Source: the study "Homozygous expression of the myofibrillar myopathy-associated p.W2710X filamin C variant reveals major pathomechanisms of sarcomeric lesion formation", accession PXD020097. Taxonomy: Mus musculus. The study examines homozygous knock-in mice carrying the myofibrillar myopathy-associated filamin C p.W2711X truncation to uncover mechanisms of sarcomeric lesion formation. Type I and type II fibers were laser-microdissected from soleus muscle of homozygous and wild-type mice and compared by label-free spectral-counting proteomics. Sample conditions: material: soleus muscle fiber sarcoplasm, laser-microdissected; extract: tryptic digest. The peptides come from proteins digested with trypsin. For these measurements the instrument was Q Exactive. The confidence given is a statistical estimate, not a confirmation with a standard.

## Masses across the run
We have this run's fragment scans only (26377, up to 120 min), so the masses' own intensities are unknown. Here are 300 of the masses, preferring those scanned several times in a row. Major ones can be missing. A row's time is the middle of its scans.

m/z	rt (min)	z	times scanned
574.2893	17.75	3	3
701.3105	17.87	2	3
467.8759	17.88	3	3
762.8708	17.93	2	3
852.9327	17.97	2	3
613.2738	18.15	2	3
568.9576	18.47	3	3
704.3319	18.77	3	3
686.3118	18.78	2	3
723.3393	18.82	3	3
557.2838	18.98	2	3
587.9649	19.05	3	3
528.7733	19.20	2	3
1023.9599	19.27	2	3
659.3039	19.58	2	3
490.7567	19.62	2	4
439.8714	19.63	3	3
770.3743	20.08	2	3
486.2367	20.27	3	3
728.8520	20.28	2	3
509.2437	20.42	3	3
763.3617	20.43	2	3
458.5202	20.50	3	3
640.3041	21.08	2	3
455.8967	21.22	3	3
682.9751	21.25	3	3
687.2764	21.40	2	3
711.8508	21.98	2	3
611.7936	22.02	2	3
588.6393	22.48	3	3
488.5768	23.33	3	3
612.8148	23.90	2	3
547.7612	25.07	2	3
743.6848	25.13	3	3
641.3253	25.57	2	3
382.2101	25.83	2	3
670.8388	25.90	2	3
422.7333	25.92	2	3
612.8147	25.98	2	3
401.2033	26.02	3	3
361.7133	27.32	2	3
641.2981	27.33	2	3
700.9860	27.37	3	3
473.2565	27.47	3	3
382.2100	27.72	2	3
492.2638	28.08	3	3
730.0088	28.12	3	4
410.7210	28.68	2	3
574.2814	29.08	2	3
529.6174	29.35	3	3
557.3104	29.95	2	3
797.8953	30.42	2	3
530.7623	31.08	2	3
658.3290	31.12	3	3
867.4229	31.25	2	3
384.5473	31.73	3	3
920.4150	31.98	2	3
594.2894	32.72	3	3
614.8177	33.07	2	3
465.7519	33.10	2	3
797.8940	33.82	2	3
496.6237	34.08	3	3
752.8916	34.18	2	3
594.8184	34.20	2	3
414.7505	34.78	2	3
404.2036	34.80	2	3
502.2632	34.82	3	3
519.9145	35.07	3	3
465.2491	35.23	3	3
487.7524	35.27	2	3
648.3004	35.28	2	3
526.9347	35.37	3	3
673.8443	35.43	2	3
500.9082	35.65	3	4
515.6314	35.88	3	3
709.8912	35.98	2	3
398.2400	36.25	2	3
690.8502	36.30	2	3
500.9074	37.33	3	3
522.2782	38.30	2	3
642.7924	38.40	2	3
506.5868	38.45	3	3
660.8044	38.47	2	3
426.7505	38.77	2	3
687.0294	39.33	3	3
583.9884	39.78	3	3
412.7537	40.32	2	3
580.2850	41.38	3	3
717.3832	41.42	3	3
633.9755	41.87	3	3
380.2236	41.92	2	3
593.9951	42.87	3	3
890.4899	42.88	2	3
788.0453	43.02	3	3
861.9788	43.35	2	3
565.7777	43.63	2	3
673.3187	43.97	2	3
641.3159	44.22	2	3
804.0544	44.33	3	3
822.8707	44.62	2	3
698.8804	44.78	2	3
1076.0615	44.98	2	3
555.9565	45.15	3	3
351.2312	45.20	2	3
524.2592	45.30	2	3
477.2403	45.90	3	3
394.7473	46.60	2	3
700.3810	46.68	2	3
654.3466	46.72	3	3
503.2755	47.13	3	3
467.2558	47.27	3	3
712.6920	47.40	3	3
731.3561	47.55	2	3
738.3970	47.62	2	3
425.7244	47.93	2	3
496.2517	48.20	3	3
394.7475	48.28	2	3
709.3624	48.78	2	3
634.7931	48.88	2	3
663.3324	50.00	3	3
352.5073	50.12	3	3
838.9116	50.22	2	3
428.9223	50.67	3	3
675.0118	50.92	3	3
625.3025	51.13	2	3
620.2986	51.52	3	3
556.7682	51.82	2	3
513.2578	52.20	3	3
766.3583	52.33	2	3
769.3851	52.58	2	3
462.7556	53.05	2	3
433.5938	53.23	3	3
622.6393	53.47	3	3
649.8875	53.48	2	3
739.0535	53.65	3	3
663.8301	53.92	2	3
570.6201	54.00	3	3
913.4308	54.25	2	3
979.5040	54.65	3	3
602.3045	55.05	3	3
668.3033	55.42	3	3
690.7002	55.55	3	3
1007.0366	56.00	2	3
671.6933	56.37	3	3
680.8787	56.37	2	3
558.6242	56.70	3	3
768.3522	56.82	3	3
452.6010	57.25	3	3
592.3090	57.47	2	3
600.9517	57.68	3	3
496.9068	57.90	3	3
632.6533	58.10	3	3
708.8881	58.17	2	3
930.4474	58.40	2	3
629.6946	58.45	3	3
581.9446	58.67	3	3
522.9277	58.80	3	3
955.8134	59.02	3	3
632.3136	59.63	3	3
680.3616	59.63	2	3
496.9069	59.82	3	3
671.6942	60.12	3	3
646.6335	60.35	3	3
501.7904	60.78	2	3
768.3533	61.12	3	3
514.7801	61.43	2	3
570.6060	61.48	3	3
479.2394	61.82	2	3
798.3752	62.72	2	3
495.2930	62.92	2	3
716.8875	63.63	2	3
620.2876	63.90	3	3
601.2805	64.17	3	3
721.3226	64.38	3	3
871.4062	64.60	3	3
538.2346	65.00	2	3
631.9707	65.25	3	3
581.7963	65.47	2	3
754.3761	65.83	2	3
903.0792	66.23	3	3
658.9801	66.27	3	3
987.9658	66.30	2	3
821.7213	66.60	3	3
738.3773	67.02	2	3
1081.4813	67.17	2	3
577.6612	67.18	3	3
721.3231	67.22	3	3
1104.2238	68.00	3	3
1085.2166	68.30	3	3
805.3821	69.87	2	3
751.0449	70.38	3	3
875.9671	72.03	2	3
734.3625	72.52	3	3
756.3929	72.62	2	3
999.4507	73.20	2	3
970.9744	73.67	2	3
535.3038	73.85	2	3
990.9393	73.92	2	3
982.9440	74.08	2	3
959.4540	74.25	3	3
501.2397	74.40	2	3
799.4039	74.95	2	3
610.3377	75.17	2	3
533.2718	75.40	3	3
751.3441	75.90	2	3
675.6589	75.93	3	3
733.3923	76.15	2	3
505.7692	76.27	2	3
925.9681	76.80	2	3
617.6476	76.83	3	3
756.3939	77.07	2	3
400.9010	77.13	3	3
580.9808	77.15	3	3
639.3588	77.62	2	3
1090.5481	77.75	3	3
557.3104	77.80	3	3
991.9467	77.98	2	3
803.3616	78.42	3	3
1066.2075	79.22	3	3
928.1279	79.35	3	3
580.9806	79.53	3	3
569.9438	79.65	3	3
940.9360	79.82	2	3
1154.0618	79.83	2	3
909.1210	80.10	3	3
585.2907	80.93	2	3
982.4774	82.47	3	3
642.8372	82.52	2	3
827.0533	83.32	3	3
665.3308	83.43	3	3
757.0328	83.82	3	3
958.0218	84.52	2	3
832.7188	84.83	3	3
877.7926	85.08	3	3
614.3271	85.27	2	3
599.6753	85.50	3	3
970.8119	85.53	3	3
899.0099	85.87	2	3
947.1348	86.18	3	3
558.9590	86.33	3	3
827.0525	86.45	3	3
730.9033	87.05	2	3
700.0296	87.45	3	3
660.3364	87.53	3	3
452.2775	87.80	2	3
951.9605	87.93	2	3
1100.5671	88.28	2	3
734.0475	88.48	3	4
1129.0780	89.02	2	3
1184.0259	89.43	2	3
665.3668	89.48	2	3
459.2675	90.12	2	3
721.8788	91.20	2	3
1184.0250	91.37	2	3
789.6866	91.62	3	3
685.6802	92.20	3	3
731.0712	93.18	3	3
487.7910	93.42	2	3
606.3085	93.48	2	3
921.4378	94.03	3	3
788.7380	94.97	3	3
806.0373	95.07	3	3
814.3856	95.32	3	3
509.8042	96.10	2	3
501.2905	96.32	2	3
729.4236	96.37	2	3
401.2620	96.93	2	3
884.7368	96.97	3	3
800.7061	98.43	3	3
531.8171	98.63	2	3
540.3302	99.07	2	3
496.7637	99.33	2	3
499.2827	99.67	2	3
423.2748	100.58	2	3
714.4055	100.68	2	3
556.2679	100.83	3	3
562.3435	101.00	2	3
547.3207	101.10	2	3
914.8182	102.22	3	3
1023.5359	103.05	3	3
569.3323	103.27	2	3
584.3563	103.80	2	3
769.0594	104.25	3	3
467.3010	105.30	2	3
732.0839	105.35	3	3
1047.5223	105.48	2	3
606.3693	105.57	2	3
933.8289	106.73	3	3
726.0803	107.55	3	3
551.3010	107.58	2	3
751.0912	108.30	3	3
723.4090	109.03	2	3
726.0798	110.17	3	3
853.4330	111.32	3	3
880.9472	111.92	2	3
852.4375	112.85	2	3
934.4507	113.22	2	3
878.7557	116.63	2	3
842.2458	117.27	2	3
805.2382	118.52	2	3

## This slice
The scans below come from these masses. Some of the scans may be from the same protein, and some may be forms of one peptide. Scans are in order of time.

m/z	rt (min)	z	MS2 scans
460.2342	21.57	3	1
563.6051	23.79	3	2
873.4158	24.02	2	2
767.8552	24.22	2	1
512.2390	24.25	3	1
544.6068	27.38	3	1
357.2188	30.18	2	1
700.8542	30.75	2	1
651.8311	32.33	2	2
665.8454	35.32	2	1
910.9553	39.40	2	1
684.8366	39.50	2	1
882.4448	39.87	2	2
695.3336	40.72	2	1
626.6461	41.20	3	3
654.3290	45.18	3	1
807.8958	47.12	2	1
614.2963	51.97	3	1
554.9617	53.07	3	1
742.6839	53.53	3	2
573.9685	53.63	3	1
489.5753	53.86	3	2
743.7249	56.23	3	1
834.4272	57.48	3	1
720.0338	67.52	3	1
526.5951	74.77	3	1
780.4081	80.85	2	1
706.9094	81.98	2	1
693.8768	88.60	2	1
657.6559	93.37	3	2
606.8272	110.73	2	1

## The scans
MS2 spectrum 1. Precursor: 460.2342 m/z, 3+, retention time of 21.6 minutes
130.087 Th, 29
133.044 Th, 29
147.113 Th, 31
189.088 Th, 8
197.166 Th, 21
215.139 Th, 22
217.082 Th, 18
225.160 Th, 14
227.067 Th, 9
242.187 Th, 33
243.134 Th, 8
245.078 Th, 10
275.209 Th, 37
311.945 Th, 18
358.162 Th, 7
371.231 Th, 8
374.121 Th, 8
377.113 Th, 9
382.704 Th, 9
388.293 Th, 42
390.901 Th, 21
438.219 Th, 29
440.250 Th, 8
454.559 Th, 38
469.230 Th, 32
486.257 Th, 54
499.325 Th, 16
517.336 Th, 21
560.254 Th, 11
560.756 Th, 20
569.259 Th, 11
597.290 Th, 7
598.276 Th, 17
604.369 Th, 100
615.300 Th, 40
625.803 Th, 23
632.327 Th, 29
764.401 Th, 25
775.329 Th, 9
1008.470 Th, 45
Interpreted peaks: 604.369 y5, 486.257 b4, 1008.470 y8, 388.293 y3, 615.300 b5, 454.559 prec-17^3, 275.209 y2, 242.187 b2, 469.230 b4-17, 147.113 y1, 130.087 y1-17, 438.219 y7-18^2, 133.044 C(cam) immonium, 764.401 y6, 625.803 y10^2, 215.139 int LE-28, 517.336 y4, 217.082 int SE, 598.276 b5-17, 499.325 y4-18, 225.160 b2-17, 560.254 y9-18^2, 569.259 y9^2, 245.078 int ED, 382.704 y6^2, 775.329 b6, 377.113 int EC(+57.02)S, 227.067 int ED-18, 371.231 b3, 189.088 int SE-28, 374.121 int EDE, 243.134 int LE, 597.290 b5-18, 358.162 int LED
Top candidate: KLEDEC(+57.02)SELKK (firm, 99%)

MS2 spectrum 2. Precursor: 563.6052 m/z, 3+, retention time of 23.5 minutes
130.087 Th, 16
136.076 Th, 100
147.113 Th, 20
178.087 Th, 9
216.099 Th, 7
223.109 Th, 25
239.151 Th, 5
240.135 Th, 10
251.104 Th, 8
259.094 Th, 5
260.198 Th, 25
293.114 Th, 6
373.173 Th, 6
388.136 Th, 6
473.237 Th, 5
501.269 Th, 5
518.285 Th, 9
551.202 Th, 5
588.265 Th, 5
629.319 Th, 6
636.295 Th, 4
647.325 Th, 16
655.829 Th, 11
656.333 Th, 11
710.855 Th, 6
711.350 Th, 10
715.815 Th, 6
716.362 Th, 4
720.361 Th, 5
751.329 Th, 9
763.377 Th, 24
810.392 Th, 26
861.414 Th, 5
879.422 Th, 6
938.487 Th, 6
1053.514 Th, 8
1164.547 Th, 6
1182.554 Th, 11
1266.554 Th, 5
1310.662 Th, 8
Interpreted peaks: 136.076 Y immonium, 810.392 y6, 260.198 y2, 223.109 a2, 763.377 y12^2, 147.113 y1, 130.087 y1-17, 647.325 y5, 656.333 y10^2 iso1, 1182.554 y9, 655.829 y10^2, 711.350 y11-17^2, 518.285 y4, 751.329 b6, 1310.662 y10, 1053.514 y8, 251.104 b2, 216.099 int SQ, 1164.547 y9-18, 710.855 y11-18^2, 629.319 y5-18, 373.173 int KED, 879.422 b7, 293.114 int YE, 938.487 y7, 388.136 int EEE, 501.269 int KEDK, 861.414 b7-18, 551.202 int YEEE, 259.094 int EE, 473.237 int SQKE, 636.295 b5
Top candidate: YSQKEDKYEEEIK (firm, 99%)

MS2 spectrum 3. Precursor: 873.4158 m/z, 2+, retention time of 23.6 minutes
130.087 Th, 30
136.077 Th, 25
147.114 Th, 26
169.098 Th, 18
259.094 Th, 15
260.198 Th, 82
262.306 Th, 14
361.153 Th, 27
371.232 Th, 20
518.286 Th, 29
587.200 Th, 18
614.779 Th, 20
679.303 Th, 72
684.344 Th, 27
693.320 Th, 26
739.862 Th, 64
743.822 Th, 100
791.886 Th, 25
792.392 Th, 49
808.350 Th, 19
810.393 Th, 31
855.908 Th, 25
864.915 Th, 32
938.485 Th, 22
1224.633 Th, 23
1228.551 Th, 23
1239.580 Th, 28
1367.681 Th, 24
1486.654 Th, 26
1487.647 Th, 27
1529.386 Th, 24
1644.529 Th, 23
Relative to scan 2, the neutral mass is about 57.02 Da heavier. Shared peaks include scan 2's y1, y2, y4, y6 and y7. Shifted by that mass, divided by the ion's charge: scan 2's b5 to 693.320, b6 to 808.350, y9 to 1239.580, y10 to 1367.681, y10^2 to 684.344.
Interpreted peaks: 743.822 b11^2, 260.198 y2, 679.303 b10^2, 739.862 y11-17^2, 792.392 y6-18, 864.915 prec-17^2, 810.393 y6, 130.087 y1-17, 518.286 y4, 1239.580 y9, 1487.647 b11 iso1, 361.153 b3-18, 684.344 y10^2, 693.320 b5, 147.114 y1, 1486.654 b11, 791.886 y12^2, 136.077 Y immonium, 1367.681 y10, 1228.551 b9, 938.485 y7, 614.779 b9^2, 371.232 y3-18, 808.350 b6, 259.094 int EE
Top candidate: YSQKE(+57.02)DKYEEEIK (tentative, 60%); else YSQKED(+57.02)KYEEEIK (speculative, 10%)

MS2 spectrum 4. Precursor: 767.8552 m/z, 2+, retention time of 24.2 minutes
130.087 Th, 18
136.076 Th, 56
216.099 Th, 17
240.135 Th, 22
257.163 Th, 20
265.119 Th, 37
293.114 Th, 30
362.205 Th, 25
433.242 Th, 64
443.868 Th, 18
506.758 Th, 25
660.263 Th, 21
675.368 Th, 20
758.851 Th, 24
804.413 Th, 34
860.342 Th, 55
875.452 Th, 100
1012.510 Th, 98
Interpreted peaks: 875.452 y8, 1012.510 y9, 433.242 y4, 136.076 Y immonium, 860.342 b7, 265.119 a2, 804.413 y7, 293.114 b2, 362.205 y3, 506.758 y9^2, 758.851 prec-18^2, 660.263 b5, 675.368 y6, 257.163 y2-18, 130.087 y1-17, 216.099 int SQ
Top candidate: YEETHAELEASQK (firm, 99%)

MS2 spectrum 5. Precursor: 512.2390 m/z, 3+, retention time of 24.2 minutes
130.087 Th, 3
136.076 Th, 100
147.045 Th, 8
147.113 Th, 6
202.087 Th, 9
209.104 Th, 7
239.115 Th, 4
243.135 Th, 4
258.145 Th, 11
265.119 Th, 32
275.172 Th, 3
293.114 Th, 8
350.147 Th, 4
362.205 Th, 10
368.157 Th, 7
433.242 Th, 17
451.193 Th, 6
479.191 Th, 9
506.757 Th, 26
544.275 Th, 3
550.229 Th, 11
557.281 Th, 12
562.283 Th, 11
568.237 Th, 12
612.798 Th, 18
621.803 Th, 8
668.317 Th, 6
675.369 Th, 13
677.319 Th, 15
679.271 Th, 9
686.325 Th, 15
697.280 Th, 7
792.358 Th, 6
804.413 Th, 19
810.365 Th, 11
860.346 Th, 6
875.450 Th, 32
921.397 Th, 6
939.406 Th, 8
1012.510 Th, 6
The same neutral mass as scan 4, in a different charge state and at about the same time. Recurring here: scan 4's b7, y3, y4, y6, y7, y8, y9 and y9^2.
Interpreted peaks: 136.076 Y immonium, 265.119 a2, 875.450 y8, 506.757 y9^2, 804.413 y7, 612.798 y11-18^2, 433.242 y4, 686.325 y12^2, 677.319 y12-18^2, 675.369 y6, 557.281 y10^2, 562.283 y5, 258.145 y2-17, 362.205 y3, 293.114 b2, 621.803 y11^2, 209.104 int HA, 368.157 int ETH, 147.113 y1, 1012.510 y9, 860.346 b7, 350.147 int ETH-18, 243.135 int EL, 239.115 int TH, 130.087 y1-17, 275.172 y2, 544.275 y5-18
Top candidate: YEETHAELEASQK (firm, 99%)

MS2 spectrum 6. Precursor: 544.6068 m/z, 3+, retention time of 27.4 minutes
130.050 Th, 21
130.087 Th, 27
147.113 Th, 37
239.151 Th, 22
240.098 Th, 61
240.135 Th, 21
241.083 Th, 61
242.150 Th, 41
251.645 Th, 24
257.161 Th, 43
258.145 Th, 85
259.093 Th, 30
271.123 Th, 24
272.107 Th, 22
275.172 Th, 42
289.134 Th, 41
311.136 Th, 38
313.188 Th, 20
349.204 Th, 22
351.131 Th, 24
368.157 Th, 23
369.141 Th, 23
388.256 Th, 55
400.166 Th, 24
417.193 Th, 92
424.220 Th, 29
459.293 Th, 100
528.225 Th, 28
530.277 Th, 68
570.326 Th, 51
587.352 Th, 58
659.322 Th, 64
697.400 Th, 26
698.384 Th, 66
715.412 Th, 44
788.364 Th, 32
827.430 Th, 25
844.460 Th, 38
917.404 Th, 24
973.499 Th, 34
Interpreted peaks: 459.293 y4, 417.193 b3, 258.145 y2-17, 530.277 b4, 698.384 y6-17, 659.322 b5, 241.083 int EE-18, 587.352 y5, 388.256 y3, 570.326 y5-17, 715.412 y6, 257.161 y2-18, 275.172 y2, 242.150 int QL, 289.134 b2, 844.460 y7, 147.113 y1, 973.499 y8, 788.364 b6, 259.093 int EE, 130.087 y1-17, 827.430 y7-17, 271.123 b2-18, 917.404 b7, 400.166 b3-17, 272.107 b2-17, 313.188 int QAL
Top candidate: C(+57.02)KQLEEEQQALQK (firm, 99%)

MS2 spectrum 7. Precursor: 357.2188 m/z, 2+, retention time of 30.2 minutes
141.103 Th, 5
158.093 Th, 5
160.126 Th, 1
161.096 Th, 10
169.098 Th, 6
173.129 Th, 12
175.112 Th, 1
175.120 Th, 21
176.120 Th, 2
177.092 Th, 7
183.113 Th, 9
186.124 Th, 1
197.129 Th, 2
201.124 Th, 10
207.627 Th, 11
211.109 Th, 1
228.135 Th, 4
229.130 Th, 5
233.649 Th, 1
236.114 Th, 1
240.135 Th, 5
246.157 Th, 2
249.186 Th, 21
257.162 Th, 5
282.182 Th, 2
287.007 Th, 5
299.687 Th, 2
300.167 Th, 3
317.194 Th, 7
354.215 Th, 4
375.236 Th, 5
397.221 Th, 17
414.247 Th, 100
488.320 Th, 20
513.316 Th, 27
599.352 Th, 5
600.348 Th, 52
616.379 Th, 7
Interpreted peaks: 414.247 y4, 600.348 y6, 513.316 y5, 175.120 y1, 397.221 y4-17, 173.129 a2, 207.627 y4^2, 201.124 b2, 183.113 b2-18, 317.194 y3, 169.098 int PA, 257.162 y5^2, 141.103 int PA-28, 229.130 y2-17, 240.135 int PAA, 158.093 y1-17, 300.167 y3-17, 197.129 int VP, 282.182 b3-18, 246.157 y2
Top candidate: ISVPAAR (firm, 99%)

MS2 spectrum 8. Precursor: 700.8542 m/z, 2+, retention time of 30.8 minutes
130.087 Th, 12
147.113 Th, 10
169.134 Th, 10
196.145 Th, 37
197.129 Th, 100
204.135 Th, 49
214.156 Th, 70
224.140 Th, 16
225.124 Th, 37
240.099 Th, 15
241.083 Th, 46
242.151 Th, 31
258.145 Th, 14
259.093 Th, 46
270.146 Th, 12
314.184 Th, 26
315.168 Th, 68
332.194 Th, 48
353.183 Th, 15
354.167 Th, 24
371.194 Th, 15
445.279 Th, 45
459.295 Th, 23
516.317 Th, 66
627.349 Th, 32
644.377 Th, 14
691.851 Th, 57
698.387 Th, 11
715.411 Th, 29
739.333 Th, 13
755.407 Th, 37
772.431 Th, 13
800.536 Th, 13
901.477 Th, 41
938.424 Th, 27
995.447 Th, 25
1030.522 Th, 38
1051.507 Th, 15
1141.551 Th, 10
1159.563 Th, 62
Interpreted peaks: none
Top candidate: unassigned

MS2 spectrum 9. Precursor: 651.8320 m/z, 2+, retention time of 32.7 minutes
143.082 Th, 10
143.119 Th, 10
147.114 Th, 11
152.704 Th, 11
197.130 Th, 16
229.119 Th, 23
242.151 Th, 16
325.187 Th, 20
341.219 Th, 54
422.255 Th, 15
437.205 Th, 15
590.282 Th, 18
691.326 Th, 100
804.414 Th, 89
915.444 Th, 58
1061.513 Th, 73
Interpreted peaks: 691.326 y5, 804.414 y6, 1061.513 y8, 915.444 y7-17, 229.119 int VE, 590.282 y4, 242.151 b3, 147.114 y1, 143.082 b2
Top candidate: AAVEQLTE(+57.02)EQK (speculative, 35%); else AAVEQLTEE(+57.02)QK (speculative, 35%)

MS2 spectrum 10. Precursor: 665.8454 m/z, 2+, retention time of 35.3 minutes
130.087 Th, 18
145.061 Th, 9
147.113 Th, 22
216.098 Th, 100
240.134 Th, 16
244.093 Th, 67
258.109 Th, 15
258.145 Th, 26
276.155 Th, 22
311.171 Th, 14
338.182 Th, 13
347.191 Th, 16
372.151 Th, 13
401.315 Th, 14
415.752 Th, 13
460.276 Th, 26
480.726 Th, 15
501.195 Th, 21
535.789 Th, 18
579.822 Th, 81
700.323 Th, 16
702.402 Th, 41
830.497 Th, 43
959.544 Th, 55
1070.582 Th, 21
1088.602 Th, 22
Interpreted peaks: 216.098 a2, 579.822 y10^2, 244.093 b2, 959.544 y8, 830.497 y7, 702.402 y6, 460.276 y4, 258.145 y2-18, 276.155 y2, 147.113 y1, 501.195 b4, 1070.582 y9-17, 130.087 y1-17, 535.789 y9-17^2, 347.191 y3, 258.109 int QE, 372.151 b3, 415.752 y7^2, 145.061 a1
Top candidate: (+57.02)-DAQEKLELAEK (good, 90%)

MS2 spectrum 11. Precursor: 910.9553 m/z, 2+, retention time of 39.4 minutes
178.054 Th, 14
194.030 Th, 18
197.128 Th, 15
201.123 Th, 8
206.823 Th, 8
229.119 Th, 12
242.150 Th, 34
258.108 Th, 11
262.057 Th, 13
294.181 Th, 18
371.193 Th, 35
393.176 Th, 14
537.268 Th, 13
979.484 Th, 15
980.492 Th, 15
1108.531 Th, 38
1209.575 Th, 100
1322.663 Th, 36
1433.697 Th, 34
Interpreted peaks: 1209.575 y9, 1108.531 y8, 1322.663 y10, 371.193 b4, 242.150 b3, 1433.697 y11-17, 294.181 y2, 980.492 y7 iso1, 979.484 y7, 537.268 y4, 229.119 int VE, 258.108 int EQ, 201.123 int VE-28
Top candidate: AAVEQLTEEQK(+57.02)NEFK (speculative, 35%); else AAVEQLTEE(+57.02)QKNEFK (speculative, 35%)

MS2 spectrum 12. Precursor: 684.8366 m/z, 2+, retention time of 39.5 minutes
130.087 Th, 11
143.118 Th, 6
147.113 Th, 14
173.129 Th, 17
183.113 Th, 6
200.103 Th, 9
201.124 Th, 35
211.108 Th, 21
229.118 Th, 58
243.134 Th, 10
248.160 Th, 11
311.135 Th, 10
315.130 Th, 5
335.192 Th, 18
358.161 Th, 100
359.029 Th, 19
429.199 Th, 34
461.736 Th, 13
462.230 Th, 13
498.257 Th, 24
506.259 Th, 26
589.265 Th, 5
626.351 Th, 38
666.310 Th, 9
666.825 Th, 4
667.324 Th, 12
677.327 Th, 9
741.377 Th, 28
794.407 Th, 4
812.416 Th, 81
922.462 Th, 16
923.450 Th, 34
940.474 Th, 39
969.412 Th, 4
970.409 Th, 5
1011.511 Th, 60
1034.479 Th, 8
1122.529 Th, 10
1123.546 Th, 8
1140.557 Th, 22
Interpreted peaks: 358.161 b3, 812.416 y7, 1011.511 y9, 229.118 b2, 940.474 y8, 626.351 y5, 201.124 a2, 429.199 b4, 923.450 y8-17, 741.377 y6, 506.259 y9^2, 498.257 y4, 1140.557 y10, 211.108 b2-18, 335.192 y3, 922.462 y8-18, 147.113 y1, 462.230 y8-17^2, 461.736 y8-18^2, 248.160 y2, 130.087 y1-17, 243.134 int LE, 200.103 int AQ, 1034.479 b9, 315.130 int QAD, 794.407 y7-18
Top candidate: (+27.99)-SLEAQADKYSTK (good, 85%)

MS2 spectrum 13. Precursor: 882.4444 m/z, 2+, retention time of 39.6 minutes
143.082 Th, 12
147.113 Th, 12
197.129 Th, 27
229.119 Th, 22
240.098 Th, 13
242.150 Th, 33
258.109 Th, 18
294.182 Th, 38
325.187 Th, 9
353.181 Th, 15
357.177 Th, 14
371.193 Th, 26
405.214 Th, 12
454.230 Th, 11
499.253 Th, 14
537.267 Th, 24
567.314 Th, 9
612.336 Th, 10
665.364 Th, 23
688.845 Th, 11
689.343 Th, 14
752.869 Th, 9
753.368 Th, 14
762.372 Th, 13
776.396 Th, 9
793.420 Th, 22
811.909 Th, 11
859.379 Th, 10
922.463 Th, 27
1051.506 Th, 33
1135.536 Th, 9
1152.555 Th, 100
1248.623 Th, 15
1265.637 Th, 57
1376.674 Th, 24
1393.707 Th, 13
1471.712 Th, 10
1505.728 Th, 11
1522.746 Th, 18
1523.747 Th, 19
Interpreted peaks: 1152.555 y9, 1265.637 y10, 294.182 y2, 1051.506 y8, 242.150 b3, 922.463 y7, 371.193 b4, 1376.674 y11-17, 537.267 y4, 665.364 y5, 229.119 int VE, 793.420 y6, 1523.747 y12 iso1, 1522.746 y12, 258.109 int EQ, 353.181 b4-18, 1248.623 y10-17, 357.177 int VEQ, 689.343 y11-17^2 iso1, 499.253 b5, 753.368 y12-17^2, 1393.707 y11, 240.098 int EQ-18, 147.113 y1, 143.082 b2, 405.214 y3-18, 688.845 y11-17^2, 612.336 b6, 776.396 y6-17, 1135.536 y9-17, 752.869 y12-18^2
Top candidate: AAVEQLTEEQKNEFK (firm, 99%)

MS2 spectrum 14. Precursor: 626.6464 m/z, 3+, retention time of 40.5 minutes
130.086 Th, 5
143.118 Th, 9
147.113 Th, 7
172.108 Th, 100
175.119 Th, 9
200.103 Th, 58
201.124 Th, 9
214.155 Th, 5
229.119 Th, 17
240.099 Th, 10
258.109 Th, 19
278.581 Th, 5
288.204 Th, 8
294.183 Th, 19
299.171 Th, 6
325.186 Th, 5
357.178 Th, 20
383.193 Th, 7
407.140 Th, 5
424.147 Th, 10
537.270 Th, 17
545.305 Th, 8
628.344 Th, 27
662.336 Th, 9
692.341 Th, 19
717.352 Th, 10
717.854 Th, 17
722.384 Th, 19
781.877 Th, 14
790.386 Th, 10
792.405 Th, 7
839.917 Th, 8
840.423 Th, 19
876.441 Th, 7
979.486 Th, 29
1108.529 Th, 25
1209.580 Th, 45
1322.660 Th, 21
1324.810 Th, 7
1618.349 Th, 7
Interpreted peaks: none
Top candidate: no peptide assigned

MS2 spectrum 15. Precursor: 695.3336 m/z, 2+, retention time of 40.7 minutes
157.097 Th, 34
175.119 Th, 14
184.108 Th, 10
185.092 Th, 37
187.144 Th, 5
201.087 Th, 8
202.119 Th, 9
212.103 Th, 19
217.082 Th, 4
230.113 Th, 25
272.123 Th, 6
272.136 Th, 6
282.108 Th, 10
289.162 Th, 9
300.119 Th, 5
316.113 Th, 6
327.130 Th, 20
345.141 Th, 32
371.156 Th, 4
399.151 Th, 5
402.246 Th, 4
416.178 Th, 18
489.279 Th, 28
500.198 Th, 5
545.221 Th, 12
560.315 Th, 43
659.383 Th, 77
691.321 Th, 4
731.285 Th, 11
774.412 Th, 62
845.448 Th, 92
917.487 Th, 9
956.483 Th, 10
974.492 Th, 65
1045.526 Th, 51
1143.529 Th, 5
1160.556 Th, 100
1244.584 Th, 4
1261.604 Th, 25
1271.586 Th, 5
Interpreted peaks: 1160.556 y11, 845.448 y8, 659.383 y6, 974.492 y9, 774.412 y7, 1045.526 y10, 560.315 y5, 345.141 b3, 489.279 y4, 1261.604 y12, 230.113 b2, 327.130 b3-18, 212.103 b2-18, 416.178 b4, 175.119 y1, 545.221 b5, 731.285 b7, 956.483 y9-18, 202.119 a2, 289.162 y2, 201.087 int AE, 316.113 int DAE, 272.123 int AEA, 272.136 y2-17, 1143.529 y11-17, 402.246 y3, 217.082 int TD, 1244.584 y12-17
Top candidate: (+57.02)-ATDAEADVASLNR (good, 85%)

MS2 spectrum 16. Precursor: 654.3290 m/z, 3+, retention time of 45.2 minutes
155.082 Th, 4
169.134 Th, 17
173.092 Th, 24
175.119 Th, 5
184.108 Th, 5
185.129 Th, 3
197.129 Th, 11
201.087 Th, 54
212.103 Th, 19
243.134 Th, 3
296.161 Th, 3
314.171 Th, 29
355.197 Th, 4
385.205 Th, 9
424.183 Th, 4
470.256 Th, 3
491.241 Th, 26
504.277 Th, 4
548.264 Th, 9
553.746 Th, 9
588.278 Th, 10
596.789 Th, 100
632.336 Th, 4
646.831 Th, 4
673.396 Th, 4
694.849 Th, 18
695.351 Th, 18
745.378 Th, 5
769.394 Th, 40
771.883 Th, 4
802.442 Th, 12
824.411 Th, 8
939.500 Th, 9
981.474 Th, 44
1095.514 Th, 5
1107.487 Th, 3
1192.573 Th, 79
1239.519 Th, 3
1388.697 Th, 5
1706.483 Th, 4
Interpreted peaks: 596.789 y10^2, 201.087 b2, 981.474 y8, 314.171 b3, 491.241 y8^2, 173.092 a2, 212.103 int PN, 695.351 y12^2 iso1, 694.849 y12^2, 169.134 int PV-28, 197.129 int PV, 588.278 y10-17^2, 548.264 y9^2, 385.205 b4, 824.411 y15^2, 1388.697 y12, 745.378 y13^2, 184.108 int PN-28, 1095.514 y9, 175.119 y1, 504.277 y4, 632.336 y5, 424.183 int PNPD, 296.161 b3-18, 185.129 int LA, 243.134 int EL
Top candidate: AELASTPVPNPDHQESLR (firm, 99%)

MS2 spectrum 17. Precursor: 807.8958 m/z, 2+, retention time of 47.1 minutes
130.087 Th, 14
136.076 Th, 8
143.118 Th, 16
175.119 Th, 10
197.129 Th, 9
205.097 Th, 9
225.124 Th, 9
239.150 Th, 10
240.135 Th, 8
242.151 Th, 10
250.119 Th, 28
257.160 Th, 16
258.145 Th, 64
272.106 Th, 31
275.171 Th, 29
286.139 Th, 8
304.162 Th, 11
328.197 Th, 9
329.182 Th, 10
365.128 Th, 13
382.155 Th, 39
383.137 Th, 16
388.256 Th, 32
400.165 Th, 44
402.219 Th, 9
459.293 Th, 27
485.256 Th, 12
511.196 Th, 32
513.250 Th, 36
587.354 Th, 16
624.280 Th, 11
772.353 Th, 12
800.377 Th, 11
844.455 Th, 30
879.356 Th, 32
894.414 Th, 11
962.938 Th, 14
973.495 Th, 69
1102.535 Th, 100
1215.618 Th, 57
Relative to scan 6, this peptide measures about 17.02 Da lighter. Recurring here: scan 6's y2, y3, y4, y5, y7 and y8. Shifted by that mass: scan 6's b2 to 272.106, b3 to 400.165, b4 to 513.250.
Interpreted peaks: 1102.535 y9, 973.495 y8, 258.145 y2-17, 1215.618 y10, 400.165 b3, 382.155 b3-18, 513.250 b4, 388.256 y3, 272.106 b2, 844.455 y7, 275.171 y2, 459.293 y4, 257.160 y2-18, 383.137 b3-17, 587.354 y5, 130.087 y1-17, 485.256 a4, 624.280 b5-18, 242.151 int QL
Top candidate: C(+39.99)KQLEEEQQALQK (fair, 75%)

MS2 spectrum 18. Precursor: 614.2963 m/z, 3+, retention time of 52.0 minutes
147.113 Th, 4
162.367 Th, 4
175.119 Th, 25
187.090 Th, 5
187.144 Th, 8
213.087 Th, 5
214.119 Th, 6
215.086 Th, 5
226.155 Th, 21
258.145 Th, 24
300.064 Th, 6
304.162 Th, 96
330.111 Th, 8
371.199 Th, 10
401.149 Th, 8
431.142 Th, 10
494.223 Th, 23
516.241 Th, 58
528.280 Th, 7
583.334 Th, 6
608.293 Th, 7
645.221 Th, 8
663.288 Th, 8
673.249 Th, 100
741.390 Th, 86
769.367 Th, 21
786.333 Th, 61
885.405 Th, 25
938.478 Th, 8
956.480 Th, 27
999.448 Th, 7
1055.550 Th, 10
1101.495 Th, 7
Interpreted peaks: none
Top candidate: unassigned

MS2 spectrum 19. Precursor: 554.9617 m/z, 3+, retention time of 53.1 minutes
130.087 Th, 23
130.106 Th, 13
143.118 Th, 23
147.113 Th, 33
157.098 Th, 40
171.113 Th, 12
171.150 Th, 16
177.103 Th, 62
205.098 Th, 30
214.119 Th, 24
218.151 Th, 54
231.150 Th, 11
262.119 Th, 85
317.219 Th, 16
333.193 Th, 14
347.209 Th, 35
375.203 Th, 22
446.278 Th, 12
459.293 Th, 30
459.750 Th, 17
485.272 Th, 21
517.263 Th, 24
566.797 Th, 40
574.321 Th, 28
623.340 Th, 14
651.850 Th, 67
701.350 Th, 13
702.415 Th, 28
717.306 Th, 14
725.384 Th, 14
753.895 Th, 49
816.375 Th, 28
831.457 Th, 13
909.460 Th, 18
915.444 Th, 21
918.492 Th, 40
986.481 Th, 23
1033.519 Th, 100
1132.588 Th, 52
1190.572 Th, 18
Interpreted peaks: 1033.519 y10, 262.119 int GFG, 651.850 y13^2, 177.103 int GF-28, 218.151 y2, 1132.588 y11, 753.895 y15^2, 566.797 y11^2, 918.492 y9, 157.098 b2, 147.113 y1, 459.293 y5, 205.098 int GF, 702.415 y7, 574.321 y6, 517.263 y10^2, 214.119 b3, 130.087 y1-17, 143.118 int GL-28, 375.203 int GFGL, 459.750 y9^2, 317.219 y3, 623.340 y12^2, 725.384 y14^2, 831.457 y8, 171.113 int GL
Top candidate: GVGFGLVDSEKDAAVAK (firm, 99%)

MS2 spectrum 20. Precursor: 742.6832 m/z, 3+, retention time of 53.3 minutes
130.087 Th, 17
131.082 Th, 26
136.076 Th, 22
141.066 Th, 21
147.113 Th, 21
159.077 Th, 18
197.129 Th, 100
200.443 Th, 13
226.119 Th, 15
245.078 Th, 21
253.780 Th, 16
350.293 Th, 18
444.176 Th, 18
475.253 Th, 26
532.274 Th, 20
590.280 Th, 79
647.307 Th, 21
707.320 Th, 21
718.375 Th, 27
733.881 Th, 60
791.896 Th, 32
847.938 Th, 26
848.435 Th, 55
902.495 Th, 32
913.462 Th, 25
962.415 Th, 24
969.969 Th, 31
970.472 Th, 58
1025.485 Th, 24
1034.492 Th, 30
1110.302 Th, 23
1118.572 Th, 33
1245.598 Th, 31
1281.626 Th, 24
Interpreted peaks: 590.280 y5, 733.881 y12^2, 970.472 y16^2 iso1, 1118.572 y10, 902.495 y8, 969.969 y16^2, 1034.492 y17^2, 718.375 y6, 847.938 y14^2, 131.082 a2, 475.253 y4, 1281.626 y11, 1025.485 y17-18^2, 136.076 Y immonium, 141.066 b2-18, 147.113 y1, 245.078 int ED, 159.077 b2, 444.176 int DAQE, 130.087 y1-17
Top candidate: GTEDELDK(+57.02)YSEALKDAQEK (fair, 75%); else GTEDELD(+57.02)KYSEALKDAQEK (speculative, 10%)

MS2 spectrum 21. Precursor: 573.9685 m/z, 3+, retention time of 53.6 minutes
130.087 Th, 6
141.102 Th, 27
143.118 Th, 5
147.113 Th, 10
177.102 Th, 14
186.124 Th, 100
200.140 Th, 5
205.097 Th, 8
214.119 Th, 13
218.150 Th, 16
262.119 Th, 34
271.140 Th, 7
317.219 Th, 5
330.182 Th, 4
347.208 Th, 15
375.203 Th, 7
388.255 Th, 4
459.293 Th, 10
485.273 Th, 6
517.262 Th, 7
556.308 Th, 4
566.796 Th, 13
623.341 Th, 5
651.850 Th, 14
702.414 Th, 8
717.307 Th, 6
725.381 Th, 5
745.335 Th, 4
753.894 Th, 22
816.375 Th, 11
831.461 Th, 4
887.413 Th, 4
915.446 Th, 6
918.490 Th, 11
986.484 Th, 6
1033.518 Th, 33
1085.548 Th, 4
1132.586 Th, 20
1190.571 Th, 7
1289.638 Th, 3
Relative to scan 19, this peptide measures about 57.02 Da heavier. The peaks in common include scan 19's y10, y10^2, y11, y11^2, y12^2, y13^2, y14^2 and y15^2. Moved by the same mass: scan 19's b2 to 214.119, b3 to 271.140.
Interpreted peaks: 186.124 a2, 262.119 int GFG, 1033.518 y10, 753.894 y15^2, 1132.586 y11, 218.150 y2, 651.850 y13^2, 177.102 int GF-28, 566.796 y11^2, 214.119 b2, 918.490 y9, 147.113 y1, 459.293 y5, 702.414 y7, 205.097 int GF, 517.262 y10^2, 375.203 int GFGL, 271.140 b3, 130.087 y1-17, 725.381 y14^2, 317.219 y3, 200.140 y2-18, 623.341 y12^2, 388.255 y4, 831.461 y8, 556.308 y6-18
Top candidate: (+57.02)-GVGFGLVDSEKDAAVAK (fair, 65%)

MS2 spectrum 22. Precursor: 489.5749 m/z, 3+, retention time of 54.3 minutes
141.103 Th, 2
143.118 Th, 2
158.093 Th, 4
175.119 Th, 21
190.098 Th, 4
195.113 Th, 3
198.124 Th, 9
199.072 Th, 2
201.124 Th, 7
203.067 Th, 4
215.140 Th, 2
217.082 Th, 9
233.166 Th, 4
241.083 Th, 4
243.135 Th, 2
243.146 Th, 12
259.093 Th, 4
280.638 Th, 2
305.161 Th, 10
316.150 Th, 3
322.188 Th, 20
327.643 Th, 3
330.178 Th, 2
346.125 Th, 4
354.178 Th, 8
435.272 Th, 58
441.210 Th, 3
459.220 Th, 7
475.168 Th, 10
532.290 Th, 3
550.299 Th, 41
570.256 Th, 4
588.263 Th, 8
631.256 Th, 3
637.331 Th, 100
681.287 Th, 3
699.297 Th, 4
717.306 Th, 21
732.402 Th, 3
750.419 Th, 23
Interpreted peaks: 637.331 y5, 435.272 y3, 550.299 y4, 750.419 y6, 175.119 y1, 717.306 b6, 322.188 y2, 243.146 b2, 305.161 y2-17, 475.168 int SEEE, 217.082 int SE, 588.263 b5, 201.124 int LS, 459.220 b4, 699.297 b6-18, 241.083 int EE-18, 570.256 b5-18, 259.093 int EE, 346.125 int SEE, 158.093 y1-17, 203.067 int SD, 316.150 int LSD, 732.402 y6-18, 532.290 y4-18, 441.210 b4-18, 330.178 b3, 199.072 int SE-18, 243.135 int EL, 215.140 int EL-28
Top candidate: (+57.02)-GKSEEELSDLFR (fair, 70%)

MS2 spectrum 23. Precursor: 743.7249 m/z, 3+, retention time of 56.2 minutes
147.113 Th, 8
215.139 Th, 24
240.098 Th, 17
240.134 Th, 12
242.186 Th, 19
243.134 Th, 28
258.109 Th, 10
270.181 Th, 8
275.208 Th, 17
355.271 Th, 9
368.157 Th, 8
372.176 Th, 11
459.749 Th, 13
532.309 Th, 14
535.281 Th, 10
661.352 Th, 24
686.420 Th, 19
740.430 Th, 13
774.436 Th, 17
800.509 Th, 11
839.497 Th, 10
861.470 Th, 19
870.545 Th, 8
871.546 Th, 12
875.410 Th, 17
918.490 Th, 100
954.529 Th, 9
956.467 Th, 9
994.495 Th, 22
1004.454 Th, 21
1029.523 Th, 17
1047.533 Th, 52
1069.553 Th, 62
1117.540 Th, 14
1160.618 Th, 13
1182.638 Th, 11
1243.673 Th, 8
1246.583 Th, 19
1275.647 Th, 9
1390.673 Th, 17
Interpreted peaks: 918.490 y8, 1069.553 b9, 1047.533 y9, 243.134 int LE, 661.352 y5, 215.139 int LE-28, 994.495 y17^2, 242.186 b2, 861.470 y7, 275.208 y2, 774.436 y6, 1390.673 y12, 1029.523 y9-18, 240.098 int EQ-18, 532.309 y4, 459.749 y8^2, 740.430 b6, 1160.618 y10, 1182.638 b10, 839.497 b7, 535.281 b9^2, 258.109 int EQ, 1275.647 y11, 954.529 b8, 355.271 b3, 147.113 y1
Top candidate: IKLEQQVDDLEGSLEQEKK (firm, 99%)

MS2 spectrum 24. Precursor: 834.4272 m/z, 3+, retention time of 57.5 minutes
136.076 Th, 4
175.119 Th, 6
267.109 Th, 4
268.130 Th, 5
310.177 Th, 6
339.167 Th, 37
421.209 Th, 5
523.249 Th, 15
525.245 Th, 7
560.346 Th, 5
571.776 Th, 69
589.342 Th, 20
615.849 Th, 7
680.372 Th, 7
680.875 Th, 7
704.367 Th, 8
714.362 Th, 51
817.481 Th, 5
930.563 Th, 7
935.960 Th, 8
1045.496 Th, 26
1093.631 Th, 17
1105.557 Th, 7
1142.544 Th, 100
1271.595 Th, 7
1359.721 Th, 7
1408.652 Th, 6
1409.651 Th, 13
Interpreted peaks: 1142.544 y10, 571.776 y10^2, 1045.496 y9, 589.342 y5, 1093.631 b9, 523.249 y9^2, 704.367 y6, 680.875 b11^2 iso1, 680.372 b11^2, 1271.595 y11, 1105.557 y19^2, 615.849 b10^2, 1359.721 b11, 930.563 b8, 1408.652 y12, 175.119 y1, 817.481 b7, 421.209 b3, 136.076 Y immonium, 267.109 int HE
Top candidate: KYEVLALLYHEPPEDDKASQR (firm, 99%)

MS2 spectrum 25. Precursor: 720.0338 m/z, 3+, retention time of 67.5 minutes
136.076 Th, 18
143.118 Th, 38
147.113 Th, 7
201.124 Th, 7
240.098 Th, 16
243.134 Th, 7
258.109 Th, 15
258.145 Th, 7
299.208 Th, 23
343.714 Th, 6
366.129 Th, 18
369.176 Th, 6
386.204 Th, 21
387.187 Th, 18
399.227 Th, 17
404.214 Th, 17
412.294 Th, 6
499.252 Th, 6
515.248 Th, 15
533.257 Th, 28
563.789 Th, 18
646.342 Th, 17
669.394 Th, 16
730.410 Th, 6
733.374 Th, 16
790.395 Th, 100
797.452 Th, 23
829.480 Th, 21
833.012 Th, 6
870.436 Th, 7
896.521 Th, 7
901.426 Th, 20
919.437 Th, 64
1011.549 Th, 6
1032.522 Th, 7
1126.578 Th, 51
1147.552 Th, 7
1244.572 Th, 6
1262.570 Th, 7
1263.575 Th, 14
Interpreted peaks: 790.395 y7, 919.437 y8, 1126.578 b9, 143.118 a1, 533.257 y4, 797.452 b6, 299.208 b2, 386.204 y3-18, 901.426 y8-18, 387.187 y3-17, 563.789 b9^2, 404.214 y3, 399.227 b6^2, 646.342 y5, 669.394 b5, 733.374 y6, 240.098 int EQ-18, 258.109 int EQ, 515.248 y4-18, 201.124 int SL, 147.113 y1, 1147.552 y10, 243.134 int LE, 1032.522 y9, 258.145 y2-18, 896.521 b7, 1262.570 y11, 1011.549 b8, 499.252 int LEQQ, 1244.572 y11-18, 412.294 b3
Top candidate: (+57.02)-IKLEQQVDDLEGSLEQEK (fair, 70%)

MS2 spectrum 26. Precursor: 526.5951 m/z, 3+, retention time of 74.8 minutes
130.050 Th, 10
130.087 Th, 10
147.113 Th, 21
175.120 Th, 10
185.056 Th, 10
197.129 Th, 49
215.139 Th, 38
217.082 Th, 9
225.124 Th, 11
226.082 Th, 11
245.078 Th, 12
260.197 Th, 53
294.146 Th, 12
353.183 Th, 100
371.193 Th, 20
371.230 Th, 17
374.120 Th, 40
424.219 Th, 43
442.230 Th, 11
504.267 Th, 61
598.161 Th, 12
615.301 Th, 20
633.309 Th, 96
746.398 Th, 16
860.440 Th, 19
Interpreted peaks: 353.183 b3-18, 633.309 y5, 504.267 y4, 260.197 y2, 424.219 b4-18, 374.120 int EDE, 215.139 a2, 147.113 y1, 615.301 y5-18, 371.193 b3, 860.440 y7, 371.230 y3-18, 746.398 y6, 245.078 int ED, 442.230 b4, 225.124 b2-18, 130.087 y1-17, 217.082 int ED-28
Top candidate: ELQAFENIEDEIK (firm, 99%)

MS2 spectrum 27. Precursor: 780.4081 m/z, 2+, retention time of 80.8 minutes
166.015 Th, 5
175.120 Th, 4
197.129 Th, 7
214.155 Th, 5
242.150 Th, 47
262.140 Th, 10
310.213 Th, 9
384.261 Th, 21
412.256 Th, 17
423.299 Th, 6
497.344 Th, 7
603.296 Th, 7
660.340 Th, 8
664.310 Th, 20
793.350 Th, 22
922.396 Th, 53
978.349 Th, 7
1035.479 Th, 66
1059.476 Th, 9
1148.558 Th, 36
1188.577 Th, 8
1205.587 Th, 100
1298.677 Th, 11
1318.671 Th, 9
Interpreted peaks: 1205.587 y10, 1035.479 y8, 922.396 y7, 242.150 b3, 1148.558 y9, 793.350 y6, 384.261 a5, 664.310 y5, 412.256 b5, 1298.677 b12, 262.140 y2, 1318.671 y11, 603.296 y10^2, 214.155 a3
Top candidate: AGLLGLLEEMRDDK (firm, 99%)

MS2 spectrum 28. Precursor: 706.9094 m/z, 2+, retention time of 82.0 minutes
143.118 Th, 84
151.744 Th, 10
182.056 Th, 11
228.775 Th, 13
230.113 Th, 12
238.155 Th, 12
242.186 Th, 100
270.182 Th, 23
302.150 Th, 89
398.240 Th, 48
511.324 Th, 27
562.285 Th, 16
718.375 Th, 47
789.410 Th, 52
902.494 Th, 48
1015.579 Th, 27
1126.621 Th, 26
Interpreted peaks: 242.186 a2, 143.118 a1, 789.410 y8, 398.240 b3, 902.494 y9, 718.375 y7, 1015.579 y10, 511.324 b4, 1126.621 y11-17, 270.182 b2, 562.285 y5, 230.113 int QT
Top candidate: (+57.02)-IVQLLAGVADQTK (fair, 70%)

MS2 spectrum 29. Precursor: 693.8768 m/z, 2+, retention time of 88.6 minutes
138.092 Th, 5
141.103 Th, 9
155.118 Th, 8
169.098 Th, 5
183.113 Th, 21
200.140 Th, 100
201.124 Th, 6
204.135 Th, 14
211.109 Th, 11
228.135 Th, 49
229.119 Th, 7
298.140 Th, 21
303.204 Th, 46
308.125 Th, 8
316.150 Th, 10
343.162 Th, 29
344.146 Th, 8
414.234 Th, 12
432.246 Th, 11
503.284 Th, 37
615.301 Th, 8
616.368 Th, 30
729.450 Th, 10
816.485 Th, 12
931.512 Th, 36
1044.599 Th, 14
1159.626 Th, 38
Interpreted peaks: none
Top candidate: unknown

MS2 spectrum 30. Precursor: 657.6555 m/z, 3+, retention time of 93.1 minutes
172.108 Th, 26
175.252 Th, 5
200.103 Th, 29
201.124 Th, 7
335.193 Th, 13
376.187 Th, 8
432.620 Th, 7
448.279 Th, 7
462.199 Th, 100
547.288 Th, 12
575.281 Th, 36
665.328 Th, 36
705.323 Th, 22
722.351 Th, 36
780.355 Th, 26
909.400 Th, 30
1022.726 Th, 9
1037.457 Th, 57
Interpreted peaks: 462.199 b4, 1037.457 y10, 722.351 b6, 665.328 y6, 575.281 b5, 909.400 y8, 200.103 b2, 172.108 a2, 780.355 y7, 335.193 y3, 547.288 a5, 376.187 int FDI, 448.279 y4, 201.124 int IS
Top candidate: (+57.02)-AAFDIFVLGAEDGC(+57.02)ISTK (fair, 75%)

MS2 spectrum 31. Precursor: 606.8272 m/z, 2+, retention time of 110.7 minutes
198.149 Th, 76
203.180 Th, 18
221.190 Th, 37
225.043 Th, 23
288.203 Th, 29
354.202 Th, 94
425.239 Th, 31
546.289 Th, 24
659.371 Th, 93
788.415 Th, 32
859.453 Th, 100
Interpreted peaks: 659.371 y5, 788.415 y6, 425.239 b4, 288.203 y2, 546.289 y4
Top candidate: DLPVELEELR (good, 90%)

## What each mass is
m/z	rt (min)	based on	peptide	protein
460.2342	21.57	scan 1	KLEDEC(+57.02)SELKK	Myh2 (or a close relative)
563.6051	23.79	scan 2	YSQKEDKYEEEIK	Tpm1 (or a close relative)
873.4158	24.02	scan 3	YSQKE(+57.02)DKYEEEIK (uncertain)	Tpm1 (or a close relative), if the peptide is right
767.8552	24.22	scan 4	YEETHAELEASQK	Myh2 (or a close relative)
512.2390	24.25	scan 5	YEETHAELEASQK	Myh2 (or a close relative)
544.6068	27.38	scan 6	C(+57.02)KQLEEEQQALQK	Tpm2
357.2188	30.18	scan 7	ISVPAAR	Synpo2l
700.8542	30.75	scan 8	no label	-
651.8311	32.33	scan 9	AAVEQLTE(+57.02)EQK (only a guess)	Tnnc1, if the peptide is right
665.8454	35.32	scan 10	(+57.02)-DAQEKLELAEK	Tpm1 (or a close relative)
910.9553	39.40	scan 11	AAVEQLTEEQK(+57.02)NEFK (only a guess)	Tnnc1, if the peptide is right
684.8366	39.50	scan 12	(+27.99)-SLEAQADKYSTK	Tpm2
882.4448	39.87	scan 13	AAVEQLTEEQKNEFK	Tnnc1
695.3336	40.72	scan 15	(+57.02)-ATDAEADVASLNR	Tpm1 (or a close relative)
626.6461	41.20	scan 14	no label	-
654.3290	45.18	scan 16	AELASTPVPNPDHQESLR	Synpo2l
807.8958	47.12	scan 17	C(+39.99)KQLEEEQQALQK (uncertain)	Tpm2, if the peptide is right
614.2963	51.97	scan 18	no label	-
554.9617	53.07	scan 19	GVGFGLVDSEKDAAVAK	Casq1
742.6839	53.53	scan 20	GTEDELDK(+57.02)YSEALKDAQEK (site uncertain)	Tpm1 (or a close relative)
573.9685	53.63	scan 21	(+57.02)-GVGFGLVDSEKDAAVAK (uncertain)	Casq1, if the peptide is right
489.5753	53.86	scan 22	(+57.02)-GKSEEELSDLFR (uncertain)	Tnnc1, if the peptide is right
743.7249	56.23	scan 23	IKLEQQVDDLEGSLEQEKK	Myh2 (or a close relative)
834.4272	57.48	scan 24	KYEVLALLYHEPPEDDKASQR	Casq1
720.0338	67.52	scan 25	(+57.02)-IKLEQQVDDLEGSLEQEK (uncertain)	Myh2 (or a close relative), if the peptide is right
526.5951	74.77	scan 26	ELQAFENIEDEIK	Casq1
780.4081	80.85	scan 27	AGLLGLLEEMRDDK	Myh2 (or a close relative)
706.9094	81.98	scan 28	(+57.02)-IVQLLAGVADQTK (uncertain)	Slc25a12, if the peptide is right
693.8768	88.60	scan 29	no label	-
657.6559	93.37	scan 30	(+57.02)-AAFDIFVLGAEDGC(+57.02)ISTK (uncertain)	Tnnc1, if the peptide is right
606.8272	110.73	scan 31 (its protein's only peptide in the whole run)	DLPVELEELR	Kdm5d (rests on one peptide)

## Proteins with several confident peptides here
- Scans 1, 4, 5, 23 and 27: 4 peptides of Myosin-2 (Myh2, G3UW82). These scans cover residues 774-787, 949-959, 1032-1050 and 1467-1479 of its 1942 residues. Each could also come from a close relative. Scan 25 may belong here too.
- Scans 2, 10, 15 and 20: 4 peptides of Tropomyosin alpha-1 chain (Tpm1, P58771). These scans cover residues 52-76, 78-90 and 214-226 of its 284 residues. Each could also come from a close relative. Scan 3 may belong here too.
- Scans 6 and 12: 2 peptides of Tropomyosin beta chain (Tpm2, P58774). These scans cover residues 36-48 and 206-217 of its 284 residues. Scan 17 may belong here too.
- Scans 7 and 16: 2 peptides of Synaptopodin 2-like protein (Synpo2l, Q8BWB1). These scans cover residues 611-617 and 921-938 of its 975 residues.
- Scans 19, 24 and 26: 3 peptides of Calsequestrin-1 (Casq1, O09165). These scans cover residues 63-83, 103-119 and 169-181 of its 405 residues. Scan 21 may belong here too.